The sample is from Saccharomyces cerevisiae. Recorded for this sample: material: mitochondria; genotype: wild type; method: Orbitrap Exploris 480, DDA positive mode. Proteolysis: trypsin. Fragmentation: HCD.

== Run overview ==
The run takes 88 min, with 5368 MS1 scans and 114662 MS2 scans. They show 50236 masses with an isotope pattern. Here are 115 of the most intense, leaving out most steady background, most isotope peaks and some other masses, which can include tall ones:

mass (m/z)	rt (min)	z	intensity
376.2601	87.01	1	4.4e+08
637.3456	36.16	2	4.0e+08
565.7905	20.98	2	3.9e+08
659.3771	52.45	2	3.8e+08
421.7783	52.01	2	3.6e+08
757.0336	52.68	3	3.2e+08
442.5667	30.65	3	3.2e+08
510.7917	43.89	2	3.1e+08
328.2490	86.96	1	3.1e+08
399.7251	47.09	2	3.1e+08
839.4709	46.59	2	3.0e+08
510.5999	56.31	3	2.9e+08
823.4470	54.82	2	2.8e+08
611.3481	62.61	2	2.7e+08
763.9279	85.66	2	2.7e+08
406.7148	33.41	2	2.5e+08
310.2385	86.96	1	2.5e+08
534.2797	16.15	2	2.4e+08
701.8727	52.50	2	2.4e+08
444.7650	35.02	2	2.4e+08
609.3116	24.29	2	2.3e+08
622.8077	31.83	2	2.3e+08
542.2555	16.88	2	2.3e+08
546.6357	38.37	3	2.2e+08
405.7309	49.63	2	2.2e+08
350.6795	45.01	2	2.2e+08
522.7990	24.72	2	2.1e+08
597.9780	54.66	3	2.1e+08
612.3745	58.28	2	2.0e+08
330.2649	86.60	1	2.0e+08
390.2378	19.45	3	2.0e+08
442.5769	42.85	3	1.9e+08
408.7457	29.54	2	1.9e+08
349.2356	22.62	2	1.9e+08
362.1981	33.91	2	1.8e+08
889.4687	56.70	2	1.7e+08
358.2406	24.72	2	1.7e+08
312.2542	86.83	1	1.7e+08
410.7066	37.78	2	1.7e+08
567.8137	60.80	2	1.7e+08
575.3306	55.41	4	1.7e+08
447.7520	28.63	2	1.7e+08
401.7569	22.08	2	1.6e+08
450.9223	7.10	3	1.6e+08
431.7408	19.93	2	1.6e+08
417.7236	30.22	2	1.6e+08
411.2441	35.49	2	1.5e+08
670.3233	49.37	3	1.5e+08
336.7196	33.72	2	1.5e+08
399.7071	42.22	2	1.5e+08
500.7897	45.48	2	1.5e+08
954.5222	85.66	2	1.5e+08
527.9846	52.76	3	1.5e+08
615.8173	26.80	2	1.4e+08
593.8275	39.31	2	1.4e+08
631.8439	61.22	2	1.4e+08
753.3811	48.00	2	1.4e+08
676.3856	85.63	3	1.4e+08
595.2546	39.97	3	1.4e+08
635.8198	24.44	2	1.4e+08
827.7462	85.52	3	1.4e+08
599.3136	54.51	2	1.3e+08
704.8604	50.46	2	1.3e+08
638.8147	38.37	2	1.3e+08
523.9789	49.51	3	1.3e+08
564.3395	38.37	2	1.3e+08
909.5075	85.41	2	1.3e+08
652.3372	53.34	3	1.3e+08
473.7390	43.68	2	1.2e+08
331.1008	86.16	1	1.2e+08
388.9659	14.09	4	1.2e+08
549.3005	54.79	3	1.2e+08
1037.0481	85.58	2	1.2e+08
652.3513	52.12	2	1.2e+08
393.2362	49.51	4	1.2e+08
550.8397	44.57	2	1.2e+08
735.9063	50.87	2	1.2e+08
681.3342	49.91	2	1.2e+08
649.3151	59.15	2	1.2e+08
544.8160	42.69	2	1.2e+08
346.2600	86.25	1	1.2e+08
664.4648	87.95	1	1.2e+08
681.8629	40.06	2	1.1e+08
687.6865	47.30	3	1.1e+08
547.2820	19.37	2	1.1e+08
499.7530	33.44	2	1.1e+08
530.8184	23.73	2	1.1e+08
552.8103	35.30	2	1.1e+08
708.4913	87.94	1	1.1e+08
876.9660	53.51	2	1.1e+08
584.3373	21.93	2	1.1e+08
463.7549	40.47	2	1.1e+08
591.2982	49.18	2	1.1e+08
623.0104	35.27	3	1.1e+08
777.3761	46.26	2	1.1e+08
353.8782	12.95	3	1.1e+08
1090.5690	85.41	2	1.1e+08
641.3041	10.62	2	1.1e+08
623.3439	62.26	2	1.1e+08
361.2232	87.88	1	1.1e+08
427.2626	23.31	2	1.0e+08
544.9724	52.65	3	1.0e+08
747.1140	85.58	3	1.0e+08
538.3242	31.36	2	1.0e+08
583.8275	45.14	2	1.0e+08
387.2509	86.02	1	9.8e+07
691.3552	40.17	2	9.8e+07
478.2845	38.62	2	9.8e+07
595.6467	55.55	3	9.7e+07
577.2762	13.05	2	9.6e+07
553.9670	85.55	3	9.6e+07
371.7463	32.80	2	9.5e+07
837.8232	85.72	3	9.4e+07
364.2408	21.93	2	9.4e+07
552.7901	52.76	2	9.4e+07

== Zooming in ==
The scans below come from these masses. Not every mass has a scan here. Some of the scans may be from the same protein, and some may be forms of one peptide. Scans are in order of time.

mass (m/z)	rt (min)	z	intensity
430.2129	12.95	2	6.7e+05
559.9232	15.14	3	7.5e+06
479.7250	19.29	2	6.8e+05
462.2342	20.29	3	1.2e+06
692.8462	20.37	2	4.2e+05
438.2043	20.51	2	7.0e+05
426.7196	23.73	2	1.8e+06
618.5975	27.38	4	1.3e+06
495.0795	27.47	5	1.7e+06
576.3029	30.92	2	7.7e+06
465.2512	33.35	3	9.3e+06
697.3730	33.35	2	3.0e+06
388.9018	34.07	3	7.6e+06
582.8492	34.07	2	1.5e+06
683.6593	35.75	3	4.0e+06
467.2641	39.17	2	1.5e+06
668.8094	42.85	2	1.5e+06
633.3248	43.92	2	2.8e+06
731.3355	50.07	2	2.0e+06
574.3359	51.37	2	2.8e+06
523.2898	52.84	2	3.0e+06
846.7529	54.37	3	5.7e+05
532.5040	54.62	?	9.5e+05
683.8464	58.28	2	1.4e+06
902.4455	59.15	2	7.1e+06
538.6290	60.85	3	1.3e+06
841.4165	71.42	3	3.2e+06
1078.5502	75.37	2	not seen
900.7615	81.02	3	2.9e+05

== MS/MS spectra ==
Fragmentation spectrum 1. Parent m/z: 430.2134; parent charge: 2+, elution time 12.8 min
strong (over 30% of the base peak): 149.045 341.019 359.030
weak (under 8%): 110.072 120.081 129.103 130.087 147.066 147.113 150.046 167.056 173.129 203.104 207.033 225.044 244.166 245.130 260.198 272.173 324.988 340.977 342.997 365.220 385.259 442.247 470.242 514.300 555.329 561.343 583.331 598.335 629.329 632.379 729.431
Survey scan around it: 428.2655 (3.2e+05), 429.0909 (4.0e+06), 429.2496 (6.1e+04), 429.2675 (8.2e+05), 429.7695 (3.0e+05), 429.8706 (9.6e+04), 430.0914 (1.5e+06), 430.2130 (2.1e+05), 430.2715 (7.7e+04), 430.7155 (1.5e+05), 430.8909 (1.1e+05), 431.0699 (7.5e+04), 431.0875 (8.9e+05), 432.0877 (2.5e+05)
Likeliest peptide: TEDELPR (good, 90%)
Protein: Small ribosomal subunit protein uS9m (MRPS9, P38120)
Fragment ions: [(272.173, "y2"), (385.259, "y3"), (514.300, "y4"), (629.329, "y5"), (203.104, "a2")]
Likely also present: KPAGPFIK (2+), giving y1 147.113, y2 260.198, y5 561.343, b6 598.335, y6 632.379, y7 729.431

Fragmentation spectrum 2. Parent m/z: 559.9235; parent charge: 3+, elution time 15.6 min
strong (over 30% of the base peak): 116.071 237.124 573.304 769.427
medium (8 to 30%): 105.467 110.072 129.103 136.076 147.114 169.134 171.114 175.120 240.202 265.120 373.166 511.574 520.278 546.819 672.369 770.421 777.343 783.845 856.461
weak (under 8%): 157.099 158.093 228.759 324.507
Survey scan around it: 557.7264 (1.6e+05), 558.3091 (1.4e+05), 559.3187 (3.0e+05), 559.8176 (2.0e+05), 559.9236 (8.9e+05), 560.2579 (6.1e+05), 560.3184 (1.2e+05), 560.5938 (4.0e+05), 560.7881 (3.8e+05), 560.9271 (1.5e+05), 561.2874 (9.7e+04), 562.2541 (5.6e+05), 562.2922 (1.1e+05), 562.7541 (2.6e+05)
Likeliest peptide: none found

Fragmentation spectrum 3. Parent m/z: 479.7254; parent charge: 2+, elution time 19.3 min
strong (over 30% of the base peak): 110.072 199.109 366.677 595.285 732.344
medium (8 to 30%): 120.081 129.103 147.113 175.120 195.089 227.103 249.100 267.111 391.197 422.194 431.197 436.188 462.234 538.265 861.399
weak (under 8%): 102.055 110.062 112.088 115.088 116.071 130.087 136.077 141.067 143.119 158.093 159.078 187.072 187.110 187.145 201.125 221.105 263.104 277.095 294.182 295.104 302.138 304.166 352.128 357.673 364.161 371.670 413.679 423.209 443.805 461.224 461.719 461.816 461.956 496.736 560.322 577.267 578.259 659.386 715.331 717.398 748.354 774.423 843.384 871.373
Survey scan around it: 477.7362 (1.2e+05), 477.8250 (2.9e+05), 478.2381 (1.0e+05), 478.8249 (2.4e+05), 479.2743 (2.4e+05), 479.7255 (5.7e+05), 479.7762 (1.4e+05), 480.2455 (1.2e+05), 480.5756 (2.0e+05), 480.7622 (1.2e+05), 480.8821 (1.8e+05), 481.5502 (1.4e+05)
Likeliest peptide: PEHGFSER (firm, 99%)
Protein: Ubiquinone biosynthesis protein COQ9, mitochondrial (COQ9, Q05779)
Fragment ions: [(175.120, "y1"), (304.166, "y2"), (391.197, "y3"), (538.265, "y4"), (595.285, "y5"), (732.344, "y6"), (366.677, "y6++"), (861.399, "y7"), (431.197, "y7++"), (227.103, "b2"), (364.161, "b3"), (158.093, "y1-NH3"), (577.267, "y5-H2O"), (578.259, "y5-NH3"), (357.673, "y6-H2O++"), (843.384, "y7-H2O"), (422.194, "y7-H2O++"), (199.109, "a2"), (195.089, "int. HG"), (249.100, "int. EH-H2O"), (267.111, "int. EH"), (102.055, "imm. E"), (110.072, "imm. H"), (112.088, "imm. R-NH3"), (120.081, "imm. F")]

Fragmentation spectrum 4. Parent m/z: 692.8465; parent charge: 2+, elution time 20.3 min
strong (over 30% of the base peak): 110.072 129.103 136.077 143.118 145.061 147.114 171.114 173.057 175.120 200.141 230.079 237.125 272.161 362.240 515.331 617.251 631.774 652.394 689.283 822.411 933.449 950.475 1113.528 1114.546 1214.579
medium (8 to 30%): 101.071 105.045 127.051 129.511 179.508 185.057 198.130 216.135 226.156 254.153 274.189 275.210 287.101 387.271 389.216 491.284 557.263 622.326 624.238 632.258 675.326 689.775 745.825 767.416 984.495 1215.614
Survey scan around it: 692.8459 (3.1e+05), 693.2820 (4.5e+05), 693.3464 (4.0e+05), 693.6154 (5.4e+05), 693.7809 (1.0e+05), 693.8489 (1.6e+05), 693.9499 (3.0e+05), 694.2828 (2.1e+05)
Likeliest peptide: GLTYQEAMESKK (firm, 99%)
Protein: Large ribosomal subunit protein mL60 (MRPL31, P14063)
Fragment ions: [(147.114, "y1"), (275.210, "y2"), (362.240, "y3"), (491.284, "y4"), (622.326, "y5"), (822.411, "y7"), (950.475, "y8"), (1113.528, "y9"), (557.263, "y9++"), (1214.579, "y10"), (171.114, "b2"), (272.161, "b3"), (129.103, "y1-H2O"), (933.449, "y8-NH3"), (254.153, "b3-H2O"), (143.118, "a2"), (216.135, "int. SK"), (101.071, "imm. Q"), (136.077, "imm. Y")]

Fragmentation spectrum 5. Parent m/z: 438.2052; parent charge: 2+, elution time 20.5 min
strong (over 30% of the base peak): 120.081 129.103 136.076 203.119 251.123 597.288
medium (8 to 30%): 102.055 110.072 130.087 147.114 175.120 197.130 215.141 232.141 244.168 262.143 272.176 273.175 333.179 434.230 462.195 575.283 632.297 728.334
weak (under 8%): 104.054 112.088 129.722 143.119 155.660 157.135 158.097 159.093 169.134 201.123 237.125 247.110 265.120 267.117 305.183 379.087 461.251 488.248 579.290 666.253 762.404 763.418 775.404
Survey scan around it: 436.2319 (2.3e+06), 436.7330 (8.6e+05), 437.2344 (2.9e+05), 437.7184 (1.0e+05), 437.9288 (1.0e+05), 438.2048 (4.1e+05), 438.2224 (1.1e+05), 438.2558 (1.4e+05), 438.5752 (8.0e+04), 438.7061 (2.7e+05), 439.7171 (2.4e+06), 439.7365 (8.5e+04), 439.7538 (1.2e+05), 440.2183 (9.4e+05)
Likeliest peptide: FMYTADK (firm, 99%)
Protein: Leucine--tRNA ligase, mitochondrial (NAM2, P11325)
Fragment ions: [(147.114, "y1"), (262.143, "y2"), (333.179, "y3"), (434.230, "y4"), (597.288, "y5"), (728.334, "y6"), (129.103, "y1-H2O"), (130.087, "y1-NH3"), (579.290, "y5-H2O"), (251.123, "a2"), (237.125, "int. YT-CO"), (247.110, "int. YT-H2O"), (265.120, "int. YT"), (104.054, "imm. M"), (120.081, "imm. F"), (136.076, "imm. Y")]

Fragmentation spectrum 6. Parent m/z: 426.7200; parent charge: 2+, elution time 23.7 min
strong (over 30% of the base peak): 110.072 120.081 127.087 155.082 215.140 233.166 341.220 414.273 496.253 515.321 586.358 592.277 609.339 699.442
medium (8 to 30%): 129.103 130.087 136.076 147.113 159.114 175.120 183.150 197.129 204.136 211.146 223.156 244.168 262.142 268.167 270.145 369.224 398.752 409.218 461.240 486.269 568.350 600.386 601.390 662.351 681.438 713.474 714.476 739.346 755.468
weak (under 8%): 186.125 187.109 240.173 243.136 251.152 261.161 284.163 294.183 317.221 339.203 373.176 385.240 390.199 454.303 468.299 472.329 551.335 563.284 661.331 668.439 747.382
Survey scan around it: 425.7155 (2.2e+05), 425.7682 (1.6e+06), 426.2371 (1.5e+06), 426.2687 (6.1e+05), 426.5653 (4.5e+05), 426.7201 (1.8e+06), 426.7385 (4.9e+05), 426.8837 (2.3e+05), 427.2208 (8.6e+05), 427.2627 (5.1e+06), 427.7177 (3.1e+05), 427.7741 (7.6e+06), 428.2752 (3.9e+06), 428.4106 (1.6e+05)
Likeliest peptide: LFMAQDK (firm, 99%)
Protein: Ubiquinone biosynthesis protein COQ9, mitochondrial (COQ9, Q05779)
Fragment ions: [(147.113, "y1"), (262.142, "y2"), (390.199, "y3"), (461.240, "y4"), (592.277, "y5"), (739.346, "y6"), (261.161, "b2"), (129.103, "y1-H2O"), (130.087, "y1-NH3"), (373.176, "y3-NH3"), (233.166, "a2"), (120.081, "imm. F")]
Likely also present: GPLATPIGK (2+), giving b2 155.082, y2 204.136, b3 268.167, y3 317.221, b4 339.203, y4 414.273, y5 515.321, y6 586.358, y7 699.442

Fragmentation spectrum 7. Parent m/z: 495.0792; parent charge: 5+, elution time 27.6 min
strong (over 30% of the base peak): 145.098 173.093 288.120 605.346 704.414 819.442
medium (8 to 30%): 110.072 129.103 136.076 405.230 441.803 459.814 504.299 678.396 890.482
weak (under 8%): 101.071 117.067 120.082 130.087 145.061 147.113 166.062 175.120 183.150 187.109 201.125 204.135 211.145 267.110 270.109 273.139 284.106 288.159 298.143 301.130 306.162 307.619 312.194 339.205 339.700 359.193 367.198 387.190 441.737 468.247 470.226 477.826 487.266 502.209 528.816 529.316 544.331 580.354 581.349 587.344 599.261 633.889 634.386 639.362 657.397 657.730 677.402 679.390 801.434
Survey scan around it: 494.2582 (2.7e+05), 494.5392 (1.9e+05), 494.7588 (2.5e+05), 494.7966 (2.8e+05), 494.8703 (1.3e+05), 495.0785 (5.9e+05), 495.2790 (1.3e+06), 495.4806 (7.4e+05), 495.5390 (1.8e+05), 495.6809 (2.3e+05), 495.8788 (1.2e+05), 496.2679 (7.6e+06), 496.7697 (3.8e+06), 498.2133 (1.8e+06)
Likeliest peptide: YHSNPIEHVKPIHIKPLTYGK (good, 90%)
Protein: Ubiquinone biosynthesis protein COQ9, mitochondrial (COQ9, Q05779)
Fragment ions: [(147.113, "y1"), (204.135, "y2"), (367.198, "y3"), (468.247, "y4"), (339.700, "y6++"), (528.816, "y9++"), (633.889, "y11++"), (544.331, "y14+++"), (587.344, "y15+++"), (657.397, "y17+++"), (301.130, "b2"), (502.209, "b4"), (599.261, "b5"), (129.103, "y1-H2O"), (130.087, "y1-NH3"), (187.109, "y2-NH3"), (273.139, "a2"), (110.072, "imm. H"), (136.076, "imm. Y"), (529.316, "y9++ iso1"), (634.386, "y11++ iso1"), (657.730, "y17+++ iso1")]

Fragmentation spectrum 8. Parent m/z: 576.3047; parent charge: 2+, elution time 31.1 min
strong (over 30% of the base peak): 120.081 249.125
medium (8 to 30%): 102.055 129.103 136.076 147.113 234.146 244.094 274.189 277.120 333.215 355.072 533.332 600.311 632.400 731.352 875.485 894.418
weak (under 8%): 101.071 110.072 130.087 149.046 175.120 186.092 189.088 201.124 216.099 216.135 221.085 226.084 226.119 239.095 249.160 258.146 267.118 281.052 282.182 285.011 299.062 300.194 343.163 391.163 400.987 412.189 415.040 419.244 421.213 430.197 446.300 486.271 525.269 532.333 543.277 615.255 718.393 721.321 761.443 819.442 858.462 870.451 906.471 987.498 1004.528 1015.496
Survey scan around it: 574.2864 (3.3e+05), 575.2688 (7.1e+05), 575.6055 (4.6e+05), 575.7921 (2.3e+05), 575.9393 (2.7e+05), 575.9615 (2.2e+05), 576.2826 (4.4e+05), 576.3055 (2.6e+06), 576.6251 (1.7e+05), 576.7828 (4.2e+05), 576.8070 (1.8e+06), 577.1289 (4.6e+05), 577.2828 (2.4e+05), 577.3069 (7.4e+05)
Likeliest peptide: FENEVSIVSK (firm, 99%)
Protein: Altered inheritance of mitochondria protein 36, mitochondrial (AIM36, Q03798)
Fragment ions: [(147.113, "y1"), (234.146, "y2"), (333.215, "y3"), (446.300, "y4"), (533.332, "y5"), (632.400, "y6"), (761.443, "y7"), (875.485, "y8"), (1004.528, "y9"), (277.120, "b2"), (391.163, "b3"), (129.103, "y1-H2O"), (130.087, "y1-NH3"), (216.135, "y2-H2O"), (858.462, "y8-NH3"), (987.498, "y9-NH3"), (249.125, "a2"), (201.124, "int. SI"), (216.099, "int. EN-CO"), (226.084, "int. EN-H2O"), (244.094, "int. EN"), (282.182, "int. VSI-H2O"), (300.194, "int. VSI"), (343.163, "int. NEV"), (430.197, "int. NEVS"), (102.055, "imm. E"), (120.081, "imm. F")]
Likely also present: KYEGQDVSTGEIIMR (3+), giving y1 175.120, y3 419.244, b3 421.213, y4 532.333, y6 718.393, b6 721.321, y7 819.442, y8 906.471

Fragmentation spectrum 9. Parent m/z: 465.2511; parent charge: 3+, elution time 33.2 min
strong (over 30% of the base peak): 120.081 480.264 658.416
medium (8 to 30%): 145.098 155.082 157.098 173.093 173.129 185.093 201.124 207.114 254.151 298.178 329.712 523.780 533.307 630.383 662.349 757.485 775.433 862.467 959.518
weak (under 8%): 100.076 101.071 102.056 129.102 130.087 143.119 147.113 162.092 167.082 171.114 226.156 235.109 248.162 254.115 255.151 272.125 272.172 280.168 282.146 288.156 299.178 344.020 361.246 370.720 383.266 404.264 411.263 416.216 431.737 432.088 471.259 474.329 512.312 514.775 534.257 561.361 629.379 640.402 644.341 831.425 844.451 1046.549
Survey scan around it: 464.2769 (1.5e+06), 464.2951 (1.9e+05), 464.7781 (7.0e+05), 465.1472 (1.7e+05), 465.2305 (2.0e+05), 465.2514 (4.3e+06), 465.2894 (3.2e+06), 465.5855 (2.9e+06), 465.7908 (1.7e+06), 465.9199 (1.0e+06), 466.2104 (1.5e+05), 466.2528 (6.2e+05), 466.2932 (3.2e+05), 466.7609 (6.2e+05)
Likeliest peptide: FSLSPSIEETRK (firm, 99%)
Protein: Altered inheritance of mitochondria protein 36, mitochondrial (AIM36, Q03798)
Fragment ions: [(147.113, "y1"), (404.264, "y3"), (533.307, "y4"), (662.349, "y5"), (775.433, "y6"), (862.467, "y7"), (431.737, "y7++"), (959.518, "y8"), (480.264, "y8++"), (1046.549, "y9"), (523.780, "y9++"), (235.109, "b2"), (129.102, "y1-H2O"), (130.087, "y1-NH3"), (644.341, "y5-H2O"), (844.451, "y7-H2O"), (471.259, "y8-H2O++"), (514.775, "y9-H2O++"), (207.114, "a2"), (157.098, "int. SP-CO"), (167.082, "int. SP-H2O"), (173.129, "int. SL-CO"), (185.093, "int. SP"), (201.124, "int. SL"), (254.115, "int. SPS-H2O"), (272.125, "int. SPS"), (280.168, "int. LSP-H2O"), (288.156, "int. SLS"), (298.178, "int. LSP"), (102.056, "imm. E"), (120.081, "imm. F")]
Likely also present: ATVPSLITK (2+), giving b2 173.093, y2 248.162, y3 361.246, y4 474.329, y5 561.361, y6 658.416, y7 757.485

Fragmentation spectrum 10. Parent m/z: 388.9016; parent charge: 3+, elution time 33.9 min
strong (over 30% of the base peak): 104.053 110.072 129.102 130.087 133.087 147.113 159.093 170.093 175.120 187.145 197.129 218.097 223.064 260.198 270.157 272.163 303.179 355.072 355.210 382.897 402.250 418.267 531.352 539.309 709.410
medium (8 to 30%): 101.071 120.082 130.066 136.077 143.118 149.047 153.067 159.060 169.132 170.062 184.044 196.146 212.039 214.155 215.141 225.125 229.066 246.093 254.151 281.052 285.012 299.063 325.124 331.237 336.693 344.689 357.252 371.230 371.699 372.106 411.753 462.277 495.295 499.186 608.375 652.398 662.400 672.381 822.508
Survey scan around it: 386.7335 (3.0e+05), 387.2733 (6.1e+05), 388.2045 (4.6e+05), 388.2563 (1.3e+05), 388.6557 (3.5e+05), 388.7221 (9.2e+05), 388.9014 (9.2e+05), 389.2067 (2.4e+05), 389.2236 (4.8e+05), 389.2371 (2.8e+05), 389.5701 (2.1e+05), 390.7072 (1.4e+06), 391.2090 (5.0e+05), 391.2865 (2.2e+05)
Likeliest peptide: QLTLGLHVQR (firm, 99%)
Protein: Large ribosomal subunit protein mL60 (MRPL31, P14063)
Fragment ions: [(175.120, "y1"), (303.179, "y2"), (402.250, "y3"), (539.309, "y4"), (270.157, "y4++"), (652.398, "y5"), (709.410, "y6"), (355.210, "y6++"), (822.508, "y7"), (411.753, "y7++"), (462.277, "y8++"), (225.125, "b2-NH3"), (495.295, "b5-H2O"), (608.375, "b6-H2O"), (101.071, "a1"), (214.155, "a2"), (382.897, "parent-H2O+++"), (254.151, "int. TLG-H2O"), (272.163, "int. TLG"), (110.072, "imm. H")]

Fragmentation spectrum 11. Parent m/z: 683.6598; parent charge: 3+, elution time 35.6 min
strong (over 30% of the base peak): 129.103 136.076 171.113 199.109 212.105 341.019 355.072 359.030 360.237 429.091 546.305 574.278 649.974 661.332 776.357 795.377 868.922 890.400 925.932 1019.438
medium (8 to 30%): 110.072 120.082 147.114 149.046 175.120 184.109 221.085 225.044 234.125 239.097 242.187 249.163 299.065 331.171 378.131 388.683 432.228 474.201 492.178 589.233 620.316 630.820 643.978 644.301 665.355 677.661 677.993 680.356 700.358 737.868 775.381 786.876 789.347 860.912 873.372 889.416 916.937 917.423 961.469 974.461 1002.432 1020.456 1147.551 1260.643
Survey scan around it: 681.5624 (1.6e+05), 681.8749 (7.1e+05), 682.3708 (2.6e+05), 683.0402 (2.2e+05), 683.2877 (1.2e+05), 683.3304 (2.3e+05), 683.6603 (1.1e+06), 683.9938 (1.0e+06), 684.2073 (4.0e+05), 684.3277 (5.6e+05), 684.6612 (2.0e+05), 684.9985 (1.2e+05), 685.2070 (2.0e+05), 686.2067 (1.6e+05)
Likeliest peptide: NTIQSKQESMSDQQAEPK (tentative, 60%); else none of these (tentative, 40%)
Protein: Uncharacterized protein YML037C (YML037C, Q03703), if the peptide is right
Fragment ions: [(147.114, "y1"), (700.358, "y6"), (1147.551, "b10"), (574.278, "b10++"), (129.103, "y1-H2O"), (677.661, "parent-H2O+++"), (677.993, "parent-NH3+++")]

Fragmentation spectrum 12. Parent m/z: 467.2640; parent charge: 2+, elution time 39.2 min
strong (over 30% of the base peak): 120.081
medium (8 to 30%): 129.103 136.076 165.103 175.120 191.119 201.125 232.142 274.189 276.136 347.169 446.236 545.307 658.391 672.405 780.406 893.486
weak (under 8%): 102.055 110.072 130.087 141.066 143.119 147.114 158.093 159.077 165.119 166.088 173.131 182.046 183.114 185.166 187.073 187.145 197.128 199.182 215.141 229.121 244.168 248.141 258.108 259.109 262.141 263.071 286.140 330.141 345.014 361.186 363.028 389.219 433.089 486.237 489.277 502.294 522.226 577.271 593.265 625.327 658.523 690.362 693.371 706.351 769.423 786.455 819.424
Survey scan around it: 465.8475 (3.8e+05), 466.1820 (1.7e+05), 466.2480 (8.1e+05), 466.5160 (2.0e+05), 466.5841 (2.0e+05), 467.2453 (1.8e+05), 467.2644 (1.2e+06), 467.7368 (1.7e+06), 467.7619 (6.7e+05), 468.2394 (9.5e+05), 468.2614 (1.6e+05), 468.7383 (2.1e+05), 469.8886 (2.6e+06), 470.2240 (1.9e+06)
Likeliest peptide: FQIVVN[+0.9840]GR (firm, 99%)
Protein: Leucine--tRNA ligase, mitochondrial (NAM2, P11325)
Fragment ions: [(175.120, "y1"), (232.142, "y2"), (347.169, "y3"), (446.236, "y4"), (545.307, "y5"), (658.391, "y6"), (786.455, "y7"), (276.136, "b2"), (389.219, "b3"), (158.093, "y1-NH3"), (330.141, "y3-NH3"), (769.423, "y7-NH3"), (259.109, "b2-NH3"), (248.141, "a2"), (120.081, "imm. F")]

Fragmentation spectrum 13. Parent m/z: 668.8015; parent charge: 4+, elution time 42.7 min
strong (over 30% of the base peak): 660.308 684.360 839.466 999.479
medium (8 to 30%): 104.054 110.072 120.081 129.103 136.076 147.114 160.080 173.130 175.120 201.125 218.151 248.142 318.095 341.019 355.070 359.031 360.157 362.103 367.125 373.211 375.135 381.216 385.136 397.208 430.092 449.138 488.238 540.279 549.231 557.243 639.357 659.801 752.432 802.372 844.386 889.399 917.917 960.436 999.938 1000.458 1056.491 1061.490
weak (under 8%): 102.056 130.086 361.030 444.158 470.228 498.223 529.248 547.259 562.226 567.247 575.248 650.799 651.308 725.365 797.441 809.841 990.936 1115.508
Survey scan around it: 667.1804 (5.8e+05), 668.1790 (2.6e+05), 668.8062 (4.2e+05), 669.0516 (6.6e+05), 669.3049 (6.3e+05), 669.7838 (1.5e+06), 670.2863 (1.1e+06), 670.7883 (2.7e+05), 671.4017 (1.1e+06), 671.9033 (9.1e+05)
Likeliest peptide: LSDDMIYFSNEKDHHDSAWYAK (good, 90%)
Protein: Ubiquinone biosynthesis protein COQ9, mitochondrial (COQ9, Q05779)
Fragment ions: [(147.114, "y1"), (218.151, "y2"), (381.216, "y3"), (725.365, "y6"), (844.386, "y14++"), (917.917, "y15++"), (201.125, "b2"), (562.226, "b5"), (129.103, "y1-H2O"), (130.086, "y1-NH3"), (960.436, "y8-NH3"), (990.936, "y16-NH3++"), (173.130, "a2"), (318.095, "int. SDD"), (362.103, "int. DDM"), (449.138, "int. SDDM"), (102.056, "imm. E"), (104.054, "imm. M"), (110.072, "imm. H"), (120.081, "imm. F"), (136.076, "imm. Y")]
Likely also present: QFTASEFESYK (2+), giving y3 397.208, y6 802.372, y7 889.399, y9 1061.490

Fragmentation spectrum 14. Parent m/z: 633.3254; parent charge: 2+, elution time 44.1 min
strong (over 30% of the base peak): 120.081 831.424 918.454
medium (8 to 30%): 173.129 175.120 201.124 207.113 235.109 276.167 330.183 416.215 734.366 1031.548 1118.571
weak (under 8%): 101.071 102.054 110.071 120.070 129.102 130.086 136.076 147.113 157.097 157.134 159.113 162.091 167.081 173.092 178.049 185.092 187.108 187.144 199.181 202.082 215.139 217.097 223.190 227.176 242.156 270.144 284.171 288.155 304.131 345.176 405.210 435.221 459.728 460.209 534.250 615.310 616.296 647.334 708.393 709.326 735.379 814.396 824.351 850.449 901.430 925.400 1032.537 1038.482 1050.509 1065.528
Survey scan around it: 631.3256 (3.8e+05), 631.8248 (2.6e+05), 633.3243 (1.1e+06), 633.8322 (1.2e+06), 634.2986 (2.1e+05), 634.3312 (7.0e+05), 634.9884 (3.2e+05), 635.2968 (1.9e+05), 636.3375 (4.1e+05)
Relative to scan 9, the neutral mass is about 128.10 Da lighter. The peaks in common include scan 9's b2. Shifted by that mass: scan 9's y3 to 276.167 (y2 here), y4 to 405.210 (y3 here), y5 to 534.250 (y4 here), y6 to 647.334 (y5 here), y7 to 734.366 (y6 here).
Likeliest peptide: FSLSPSIEETR (firm, 99%)
Protein: Altered inheritance of mitochondria protein 36, mitochondrial (AIM36, Q03798)
Fragment ions: [(175.120, "y1"), (276.167, "y2"), (405.210, "y3"), (534.250, "y4"), (647.334, "y5"), (734.366, "y6"), (831.424, "y7"), (416.215, "y7++"), (918.454, "y8"), (459.728, "y8++"), (1031.548, "y9"), (1118.571, "y10"), (235.109, "b2"), (435.221, "b4"), (814.396, "y7-NH3"), (901.430, "y8-NH3"), (217.097, "b2-H2O"), (330.183, "b3-H2O"), (207.113, "a2"), (157.097, "int. SP-CO"), (167.081, "int. SP-H2O"), (173.129, "int. SL-CO"), (185.092, "int. SP"), (201.124, "int. SL"), (270.144, "int. SLS-H2O"), (288.155, "int. SLS"), (102.054, "imm. E"), (120.081, "imm. F")]

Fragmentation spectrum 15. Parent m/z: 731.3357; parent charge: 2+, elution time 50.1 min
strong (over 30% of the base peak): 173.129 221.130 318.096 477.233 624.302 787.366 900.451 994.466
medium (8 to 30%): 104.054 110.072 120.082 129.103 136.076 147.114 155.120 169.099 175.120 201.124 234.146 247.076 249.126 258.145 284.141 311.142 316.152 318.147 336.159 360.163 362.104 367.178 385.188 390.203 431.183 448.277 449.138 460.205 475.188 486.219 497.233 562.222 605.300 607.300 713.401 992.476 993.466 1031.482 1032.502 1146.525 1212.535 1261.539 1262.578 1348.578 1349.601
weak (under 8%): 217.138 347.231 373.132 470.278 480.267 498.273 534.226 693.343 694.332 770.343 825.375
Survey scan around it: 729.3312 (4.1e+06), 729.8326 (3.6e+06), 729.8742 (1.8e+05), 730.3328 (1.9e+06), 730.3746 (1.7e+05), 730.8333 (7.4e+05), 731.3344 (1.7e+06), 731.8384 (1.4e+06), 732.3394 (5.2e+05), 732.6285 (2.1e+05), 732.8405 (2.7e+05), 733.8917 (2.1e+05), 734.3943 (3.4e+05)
Compared with scan 13, this peptide measures about 1210.52 Da lighter. The peaks in common include that scan's b2, b5 and y1.
Likeliest peptide: LSDDMIYFSNEK (firm, 99%)
Protein: Ubiquinone biosynthesis protein COQ9, mitochondrial (COQ9, Q05779)
Fragment ions: [(147.114, "y1"), (390.203, "y3"), (477.233, "y4"), (624.302, "y5"), (787.366, "y6"), (900.451, "y7"), (1031.482, "y8"), (1146.525, "y9"), (1261.539, "y10"), (1348.578, "y11"), (201.124, "b2"), (316.152, "b3"), (431.183, "b4"), (562.222, "b5"), (129.103, "y1-H2O"), (258.145, "y2-H2O"), (460.205, "y4-NH3"), (770.343, "y6-NH3"), (385.188, "y6-H2O++"), (173.129, "a2"), (534.226, "a5"), (247.076, "int. DM"), (311.142, "int. YF"), (318.096, "int. SDD"), (360.163, "int. DMI"), (362.104, "int. DDM"), (449.138, "int. SDDM"), (475.188, "int. DDMI"), (104.054, "imm. M"), (120.082, "imm. F"), (136.076, "imm. Y")]

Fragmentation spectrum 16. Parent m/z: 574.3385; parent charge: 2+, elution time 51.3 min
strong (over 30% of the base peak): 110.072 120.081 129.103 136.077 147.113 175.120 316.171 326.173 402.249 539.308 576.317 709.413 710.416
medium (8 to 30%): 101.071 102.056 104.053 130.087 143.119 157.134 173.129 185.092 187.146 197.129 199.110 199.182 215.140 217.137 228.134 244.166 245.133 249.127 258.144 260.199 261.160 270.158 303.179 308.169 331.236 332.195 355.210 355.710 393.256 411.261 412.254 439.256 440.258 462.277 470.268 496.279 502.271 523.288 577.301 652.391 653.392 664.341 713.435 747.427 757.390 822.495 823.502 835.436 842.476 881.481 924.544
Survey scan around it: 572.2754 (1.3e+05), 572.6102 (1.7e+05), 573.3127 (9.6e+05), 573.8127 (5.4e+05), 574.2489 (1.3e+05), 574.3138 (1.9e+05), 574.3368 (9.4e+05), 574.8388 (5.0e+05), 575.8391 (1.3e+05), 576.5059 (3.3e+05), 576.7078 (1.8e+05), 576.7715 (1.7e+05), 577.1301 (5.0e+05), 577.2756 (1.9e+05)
Against scan 10, this peptide measures about 17.02 Da lighter. Recurring here: that scan's y2, y3, y4, y5, y6, y6++, y7 and y8++.
Likeliest peptide: [-17.0265]-QLTLGLHVQR (good, 90%)
Protein: Large ribosomal subunit protein mL60 (MRPL31, P14063)
Fragment ions: [(175.120, "y1"), (303.179, "y2"), (402.249, "y3"), (539.308, "y4"), (652.391, "y5"), (709.413, "y6"), (355.210, "y6++"), (822.495, "y7"), (462.277, "y8++"), (326.173, "b3"), (439.256, "b4"), (496.279, "b5"), (197.129, "a2"), (411.261, "a4"), (101.071, "imm. Q"), (110.072, "imm. H")]

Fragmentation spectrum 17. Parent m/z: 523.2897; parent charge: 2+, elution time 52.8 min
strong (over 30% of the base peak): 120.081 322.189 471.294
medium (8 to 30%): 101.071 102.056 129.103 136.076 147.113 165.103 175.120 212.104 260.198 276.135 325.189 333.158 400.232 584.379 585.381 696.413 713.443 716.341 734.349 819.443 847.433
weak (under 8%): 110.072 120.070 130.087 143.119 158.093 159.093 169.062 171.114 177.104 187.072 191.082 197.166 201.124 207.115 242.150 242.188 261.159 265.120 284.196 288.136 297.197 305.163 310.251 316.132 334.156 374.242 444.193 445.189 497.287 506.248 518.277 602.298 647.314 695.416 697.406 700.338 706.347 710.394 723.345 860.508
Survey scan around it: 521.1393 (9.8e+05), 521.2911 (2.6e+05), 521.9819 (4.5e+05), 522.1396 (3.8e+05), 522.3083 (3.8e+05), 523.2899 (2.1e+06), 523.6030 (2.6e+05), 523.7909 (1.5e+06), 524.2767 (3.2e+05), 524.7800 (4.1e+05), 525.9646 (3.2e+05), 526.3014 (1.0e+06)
Likeliest peptide: EGFQLPNIK (firm, 99%)
Protein: Leucine--tRNA ligase, mitochondrial (NAM2, P11325)
Fragment ions: [(147.113, "y1"), (260.198, "y2"), (374.242, "y3"), (471.294, "y4"), (584.379, "y5"), (187.072, "b2"), (129.103, "y1-H2O"), (130.087, "y1-NH3"), (242.188, "y2-H2O"), (695.416, "y6-NH3"), (169.062, "b2-H2O"), (316.132, "b3-H2O"), (444.193, "b4-H2O"), (102.056, "a1"), (325.189, "int. LPN"), (333.158, "int. GFQ"), (101.071, "imm. Q"), (120.081, "imm. F")]

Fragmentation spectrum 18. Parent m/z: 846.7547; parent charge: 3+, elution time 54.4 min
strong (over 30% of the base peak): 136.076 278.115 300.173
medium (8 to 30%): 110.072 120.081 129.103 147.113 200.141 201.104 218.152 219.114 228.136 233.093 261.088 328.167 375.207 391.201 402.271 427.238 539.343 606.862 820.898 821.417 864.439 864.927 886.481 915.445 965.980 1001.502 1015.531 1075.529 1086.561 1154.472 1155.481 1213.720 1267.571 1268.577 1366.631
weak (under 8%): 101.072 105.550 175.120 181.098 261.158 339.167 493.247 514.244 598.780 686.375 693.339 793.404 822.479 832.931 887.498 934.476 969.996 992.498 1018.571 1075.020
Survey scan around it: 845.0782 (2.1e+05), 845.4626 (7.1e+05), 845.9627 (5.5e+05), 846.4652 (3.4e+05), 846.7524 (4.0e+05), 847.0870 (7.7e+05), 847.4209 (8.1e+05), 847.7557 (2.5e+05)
Likeliest peptide: YNIFATTSGGGPTGQAESIM[+15.9949]HAIAK (firm, 99%)
Protein: Small ribosomal subunit protein uS9m (MRPS9, P38120)
Fragment ions: [(147.113, "y1"), (218.152, "y2"), (402.271, "y4"), (686.375, "y6"), (886.481, "y8"), (1015.531, "y9"), (1086.561, "y10"), (820.898, "y17++"), (864.439, "y18++"), (278.115, "b2"), (391.201, "b3"), (1267.571, "b13"), (129.103, "y1-H2O"), (200.141, "y2-H2O"), (261.088, "b2-NH3"), (219.114, "int. FA"), (228.136, "int. NI"), (261.158, "int. IF"), (375.207, "int. NIF"), (101.072, "imm. Q"), (110.072, "imm. H"), (120.081, "imm. F"), (136.076, "imm. Y"), (1268.577, "b13 iso1")]

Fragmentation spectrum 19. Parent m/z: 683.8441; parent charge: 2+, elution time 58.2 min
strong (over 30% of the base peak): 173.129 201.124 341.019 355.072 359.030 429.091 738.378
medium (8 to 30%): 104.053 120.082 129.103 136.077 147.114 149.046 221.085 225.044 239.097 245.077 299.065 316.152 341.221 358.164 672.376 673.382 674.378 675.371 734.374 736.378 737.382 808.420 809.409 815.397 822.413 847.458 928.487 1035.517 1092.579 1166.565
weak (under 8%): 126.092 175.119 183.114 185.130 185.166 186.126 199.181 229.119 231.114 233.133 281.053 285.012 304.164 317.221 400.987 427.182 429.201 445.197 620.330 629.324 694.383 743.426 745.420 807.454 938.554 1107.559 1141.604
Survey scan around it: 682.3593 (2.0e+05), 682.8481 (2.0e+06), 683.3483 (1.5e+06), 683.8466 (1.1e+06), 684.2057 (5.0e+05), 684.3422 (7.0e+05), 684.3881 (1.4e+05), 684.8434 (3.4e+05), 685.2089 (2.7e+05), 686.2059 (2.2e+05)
Likeliest peptide: SIMGMLNSEGLSK (firm, 99%)
Protein: Leucine--tRNA ligase, mitochondrial (NAM2, P11325)
Fragment ions: [(147.114, "y1"), (620.330, "y6"), (734.374, "y7"), (847.458, "y8"), (1035.517, "y10"), (1166.565, "y11"), (201.124, "b2"), (129.103, "y1-H2O"), (183.114, "b2-H2O"), (173.129, "a2"), (104.053, "imm. M")]
Likely also present: SLDELAPLMM[+15.9949]TK (2+), giving b3 316.152, b4 445.197, b6 629.324, y6 736.378

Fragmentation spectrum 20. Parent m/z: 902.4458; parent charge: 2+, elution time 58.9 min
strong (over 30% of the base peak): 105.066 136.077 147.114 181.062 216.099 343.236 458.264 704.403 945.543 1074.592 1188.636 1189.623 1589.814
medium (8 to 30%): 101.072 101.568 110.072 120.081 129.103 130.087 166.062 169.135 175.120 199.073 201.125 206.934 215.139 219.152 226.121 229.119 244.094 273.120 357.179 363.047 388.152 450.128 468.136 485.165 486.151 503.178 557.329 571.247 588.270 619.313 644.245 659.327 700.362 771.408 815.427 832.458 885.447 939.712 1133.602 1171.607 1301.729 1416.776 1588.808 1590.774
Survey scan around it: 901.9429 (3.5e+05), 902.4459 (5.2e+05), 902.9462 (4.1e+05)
Likeliest peptide: SQGDDINELQFVDPVK (firm, 99%)
Protein: Altered inheritance of mitochondria protein 36, mitochondrial (AIM36, Q03798)
Fragment ions: [(147.114, "y1"), (343.236, "y3"), (458.264, "y4"), (557.329, "y5"), (704.403, "y6"), (832.458, "y7"), (945.543, "y8"), (1074.592, "y9"), (1188.636, "y10"), (1301.729, "y11"), (1416.776, "y12"), (1588.808, "y14"), (216.099, "b2"), (273.120, "b3"), (388.152, "b4"), (503.178, "b5"), (129.103, "y1-H2O"), (130.087, "y1-NH3"), (815.427, "y7-NH3"), (1171.607, "y10-NH3"), (700.362, "y12-NH3++"), (199.073, "b2-NH3"), (485.165, "b5-H2O"), (486.151, "b5-NH3"), (201.125, "int. DI-CO"), (229.119, "int. DI"), (244.094, "int. NE"), (357.179, "int. INE"), (101.072, "imm. Q"), (120.081, "imm. F"), (1589.814, "y14 iso1")]

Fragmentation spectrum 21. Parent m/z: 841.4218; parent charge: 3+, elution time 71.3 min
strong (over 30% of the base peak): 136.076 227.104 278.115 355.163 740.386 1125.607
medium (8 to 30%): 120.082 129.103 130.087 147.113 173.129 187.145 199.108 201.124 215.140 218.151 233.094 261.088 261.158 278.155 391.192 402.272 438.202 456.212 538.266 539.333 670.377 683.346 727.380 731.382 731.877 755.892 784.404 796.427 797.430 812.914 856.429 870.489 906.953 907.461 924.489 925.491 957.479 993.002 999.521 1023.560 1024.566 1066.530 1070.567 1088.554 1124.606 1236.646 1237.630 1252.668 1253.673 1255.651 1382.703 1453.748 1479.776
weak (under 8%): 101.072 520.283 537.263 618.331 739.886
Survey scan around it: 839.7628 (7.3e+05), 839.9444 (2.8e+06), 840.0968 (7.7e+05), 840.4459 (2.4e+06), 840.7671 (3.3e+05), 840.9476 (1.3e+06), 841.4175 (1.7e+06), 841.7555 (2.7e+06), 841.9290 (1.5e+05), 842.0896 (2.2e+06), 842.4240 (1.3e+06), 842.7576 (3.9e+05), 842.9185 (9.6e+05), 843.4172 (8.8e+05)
Relative to scan 18, the neutral mass is about 16.00 Da lighter. The peaks in common include scan 18's b2, y1, y2 and y4. Moved by the same mass, divided by the ion's charge: that scan's y6 to 670.377, y8 to 870.489, y9 to 999.521, y10 to 1070.567, y17++ to 812.914.
Likeliest peptide: YNIFATTSGGGPTGQAESIMHAIAK (firm, 99%)
Protein: Small ribosomal subunit protein uS9m (MRPS9, P38120)
Fragment ions: [(147.113, "y1"), (218.151, "y2"), (402.272, "y4"), (539.333, "y5"), (670.377, "y6"), (870.489, "y8"), (999.521, "y9"), (1070.567, "y10"), (1255.651, "y12"), (1453.748, "y14"), (727.380, "y14++"), (755.892, "y15++"), (784.404, "y16++"), (812.914, "y17++"), (856.429, "y18++"), (906.953, "y19++"), (957.479, "y20++"), (993.002, "y21++"), (1066.530, "y22++"), (278.115, "b2"), (538.266, "b4"), (129.103, "y1-H2O"), (130.087, "y1-NH3"), (201.124, "y2-NH3"), (1237.630, "y12-H2O"), (261.088, "b2-NH3"), (199.108, "int. PT"), (101.072, "imm. Q"), (120.082, "imm. F"), (136.076, "imm. Y"), (907.461, "y19++ iso1")]

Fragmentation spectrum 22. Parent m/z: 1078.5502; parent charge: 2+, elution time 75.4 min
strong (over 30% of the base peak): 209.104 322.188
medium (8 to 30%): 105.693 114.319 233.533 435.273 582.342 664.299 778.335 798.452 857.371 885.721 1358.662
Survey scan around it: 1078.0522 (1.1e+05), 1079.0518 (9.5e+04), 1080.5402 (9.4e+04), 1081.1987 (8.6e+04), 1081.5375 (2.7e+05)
Likeliest peptide: AHILFQSPIADALNWDESK picked at isotope +1 (good, 90%)
Protein: Leucine--tRNA ligase, mitochondrial (NAM2, P11325)
Fragment ions: [(664.299, "y5"), (778.335, "y6"), (1358.662, "y12"), (209.104, "b2"), (322.188, "b3"), (435.273, "b4"), (582.342, "b5")]

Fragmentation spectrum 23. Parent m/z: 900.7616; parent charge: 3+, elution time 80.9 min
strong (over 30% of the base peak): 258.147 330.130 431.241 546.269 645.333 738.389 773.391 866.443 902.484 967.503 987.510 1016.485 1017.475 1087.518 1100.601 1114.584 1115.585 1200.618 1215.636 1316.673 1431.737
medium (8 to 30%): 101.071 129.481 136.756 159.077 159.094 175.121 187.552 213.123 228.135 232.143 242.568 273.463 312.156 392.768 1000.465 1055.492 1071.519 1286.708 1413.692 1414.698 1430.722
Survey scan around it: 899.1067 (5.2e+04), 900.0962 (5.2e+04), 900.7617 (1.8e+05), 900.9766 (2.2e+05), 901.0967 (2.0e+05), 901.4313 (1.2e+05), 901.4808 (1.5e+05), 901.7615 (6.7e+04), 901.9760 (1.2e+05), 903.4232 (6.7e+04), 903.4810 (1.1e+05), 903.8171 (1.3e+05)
Likeliest peptide: EAEINWDPVDMTVLANEQVDAQGR (good, 90%)
Protein: Leucine--tRNA ligase, mitochondrial (NAM2, P11325)
Fragment ions: [(175.121, "y1"), (232.143, "y2"), (431.241, "y4"), (546.269, "y5"), (645.333, "y6"), (773.391, "y7"), (1016.485, "y9"), (1087.518, "y10"), (1200.618, "y11"), (330.130, "b3"), (312.156, "int. DPV"), (101.071, "imm. Q"), (159.094, "imm. W")]

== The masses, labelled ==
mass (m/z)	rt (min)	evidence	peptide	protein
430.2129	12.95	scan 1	TEDELPR	MRPS9
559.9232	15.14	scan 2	unlabelled	-
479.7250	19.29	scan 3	PEHGFSER	COQ9
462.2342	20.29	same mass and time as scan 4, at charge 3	GLTYQEAMESKK	MRPL31
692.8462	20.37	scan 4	GLTYQEAMESKK	MRPL31
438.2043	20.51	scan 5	FMYTADK	NAM2
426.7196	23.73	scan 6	LFMAQDK	COQ9
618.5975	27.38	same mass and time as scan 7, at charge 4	YHSNPIEHVKPIHIKPLTYGK	COQ9
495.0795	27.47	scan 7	YHSNPIEHVKPIHIKPLTYGK	COQ9
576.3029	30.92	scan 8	FENEVSIVSK	AIM36
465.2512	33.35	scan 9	FSLSPSIEETRK	AIM36
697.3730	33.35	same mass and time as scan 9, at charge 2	FSLSPSIEETRK	AIM36
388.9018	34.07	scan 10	QLTLGLHVQR	MRPL31
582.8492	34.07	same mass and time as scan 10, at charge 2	QLTLGLHVQR	MRPL31
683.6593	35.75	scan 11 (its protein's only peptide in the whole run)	NTIQSKQESMSDQQAEPK (uncertain)	YML037C, if the peptide is right (rests on one peptide)
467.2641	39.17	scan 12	FQIVVN[+0.9840]GR	NAM2
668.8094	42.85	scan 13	LSDDMIYFSNEKDHHDSAWYAK	COQ9
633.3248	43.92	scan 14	FSLSPSIEETR	AIM36
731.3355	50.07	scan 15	LSDDMIYFSNEK	COQ9
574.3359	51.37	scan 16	[-17.0265]-QLTLGLHVQR	MRPL31
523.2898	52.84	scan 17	EGFQLPNIK	NAM2
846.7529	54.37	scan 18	YNIFATTSGGGPTGQAESIM[+15.9949]HAIAK	MRPS9
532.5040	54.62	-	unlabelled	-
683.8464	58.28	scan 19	SIMGMLNSEGLSK	NAM2
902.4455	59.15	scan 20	SQGDDINELQFVDPVK	AIM36
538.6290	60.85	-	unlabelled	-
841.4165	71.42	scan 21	YNIFATTSGGGPTGQAESIMHAIAK	MRPS9
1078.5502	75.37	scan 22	AHILFQSPIADALNWDESK picked at isotope +1	NAM2
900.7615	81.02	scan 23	EAEINWDPVDMTVLANEQVDAQGR	NAM2

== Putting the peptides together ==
- Scans 1, 18 and 21: 2 peptides of Small ribosomal subunit protein uS9m (MRPS9, P38120). These scans cover residues 29-35 and 209-233 of its 278 residues.
- Scans 3, 6, 7, 13 and 15: 5 peptides of Ubiquinone biosynthesis protein COQ9, mitochondrial (COQ9, Q05779). These scans cover residues 17-37, 54-61, 170-191 and 204-210 of its 260 residues.
- Scans 4, 10 and 16: 2 peptides of Large ribosomal subunit protein mL60 (MRPL31, P14063). These scans cover residues 44-53 and 58-69 of its 131 residues.
- Scans 5, 12, 17, 19, 22 and 23: 6 peptides of Leucine--tRNA ligase, mitochondrial (NAM2, P11325). These scans cover residues 167-190, 310-318, 423-435, 671-689, 833-840 and 843-849 of its 894 residues.
- Scans 8, 9, 14 and 20: 4 peptides of Altered inheritance of mitochondria protein 36, mitochondrial (AIM36, Q03798). These scans cover residues 119-130, 135-150 and 221-230 of its 255 residues.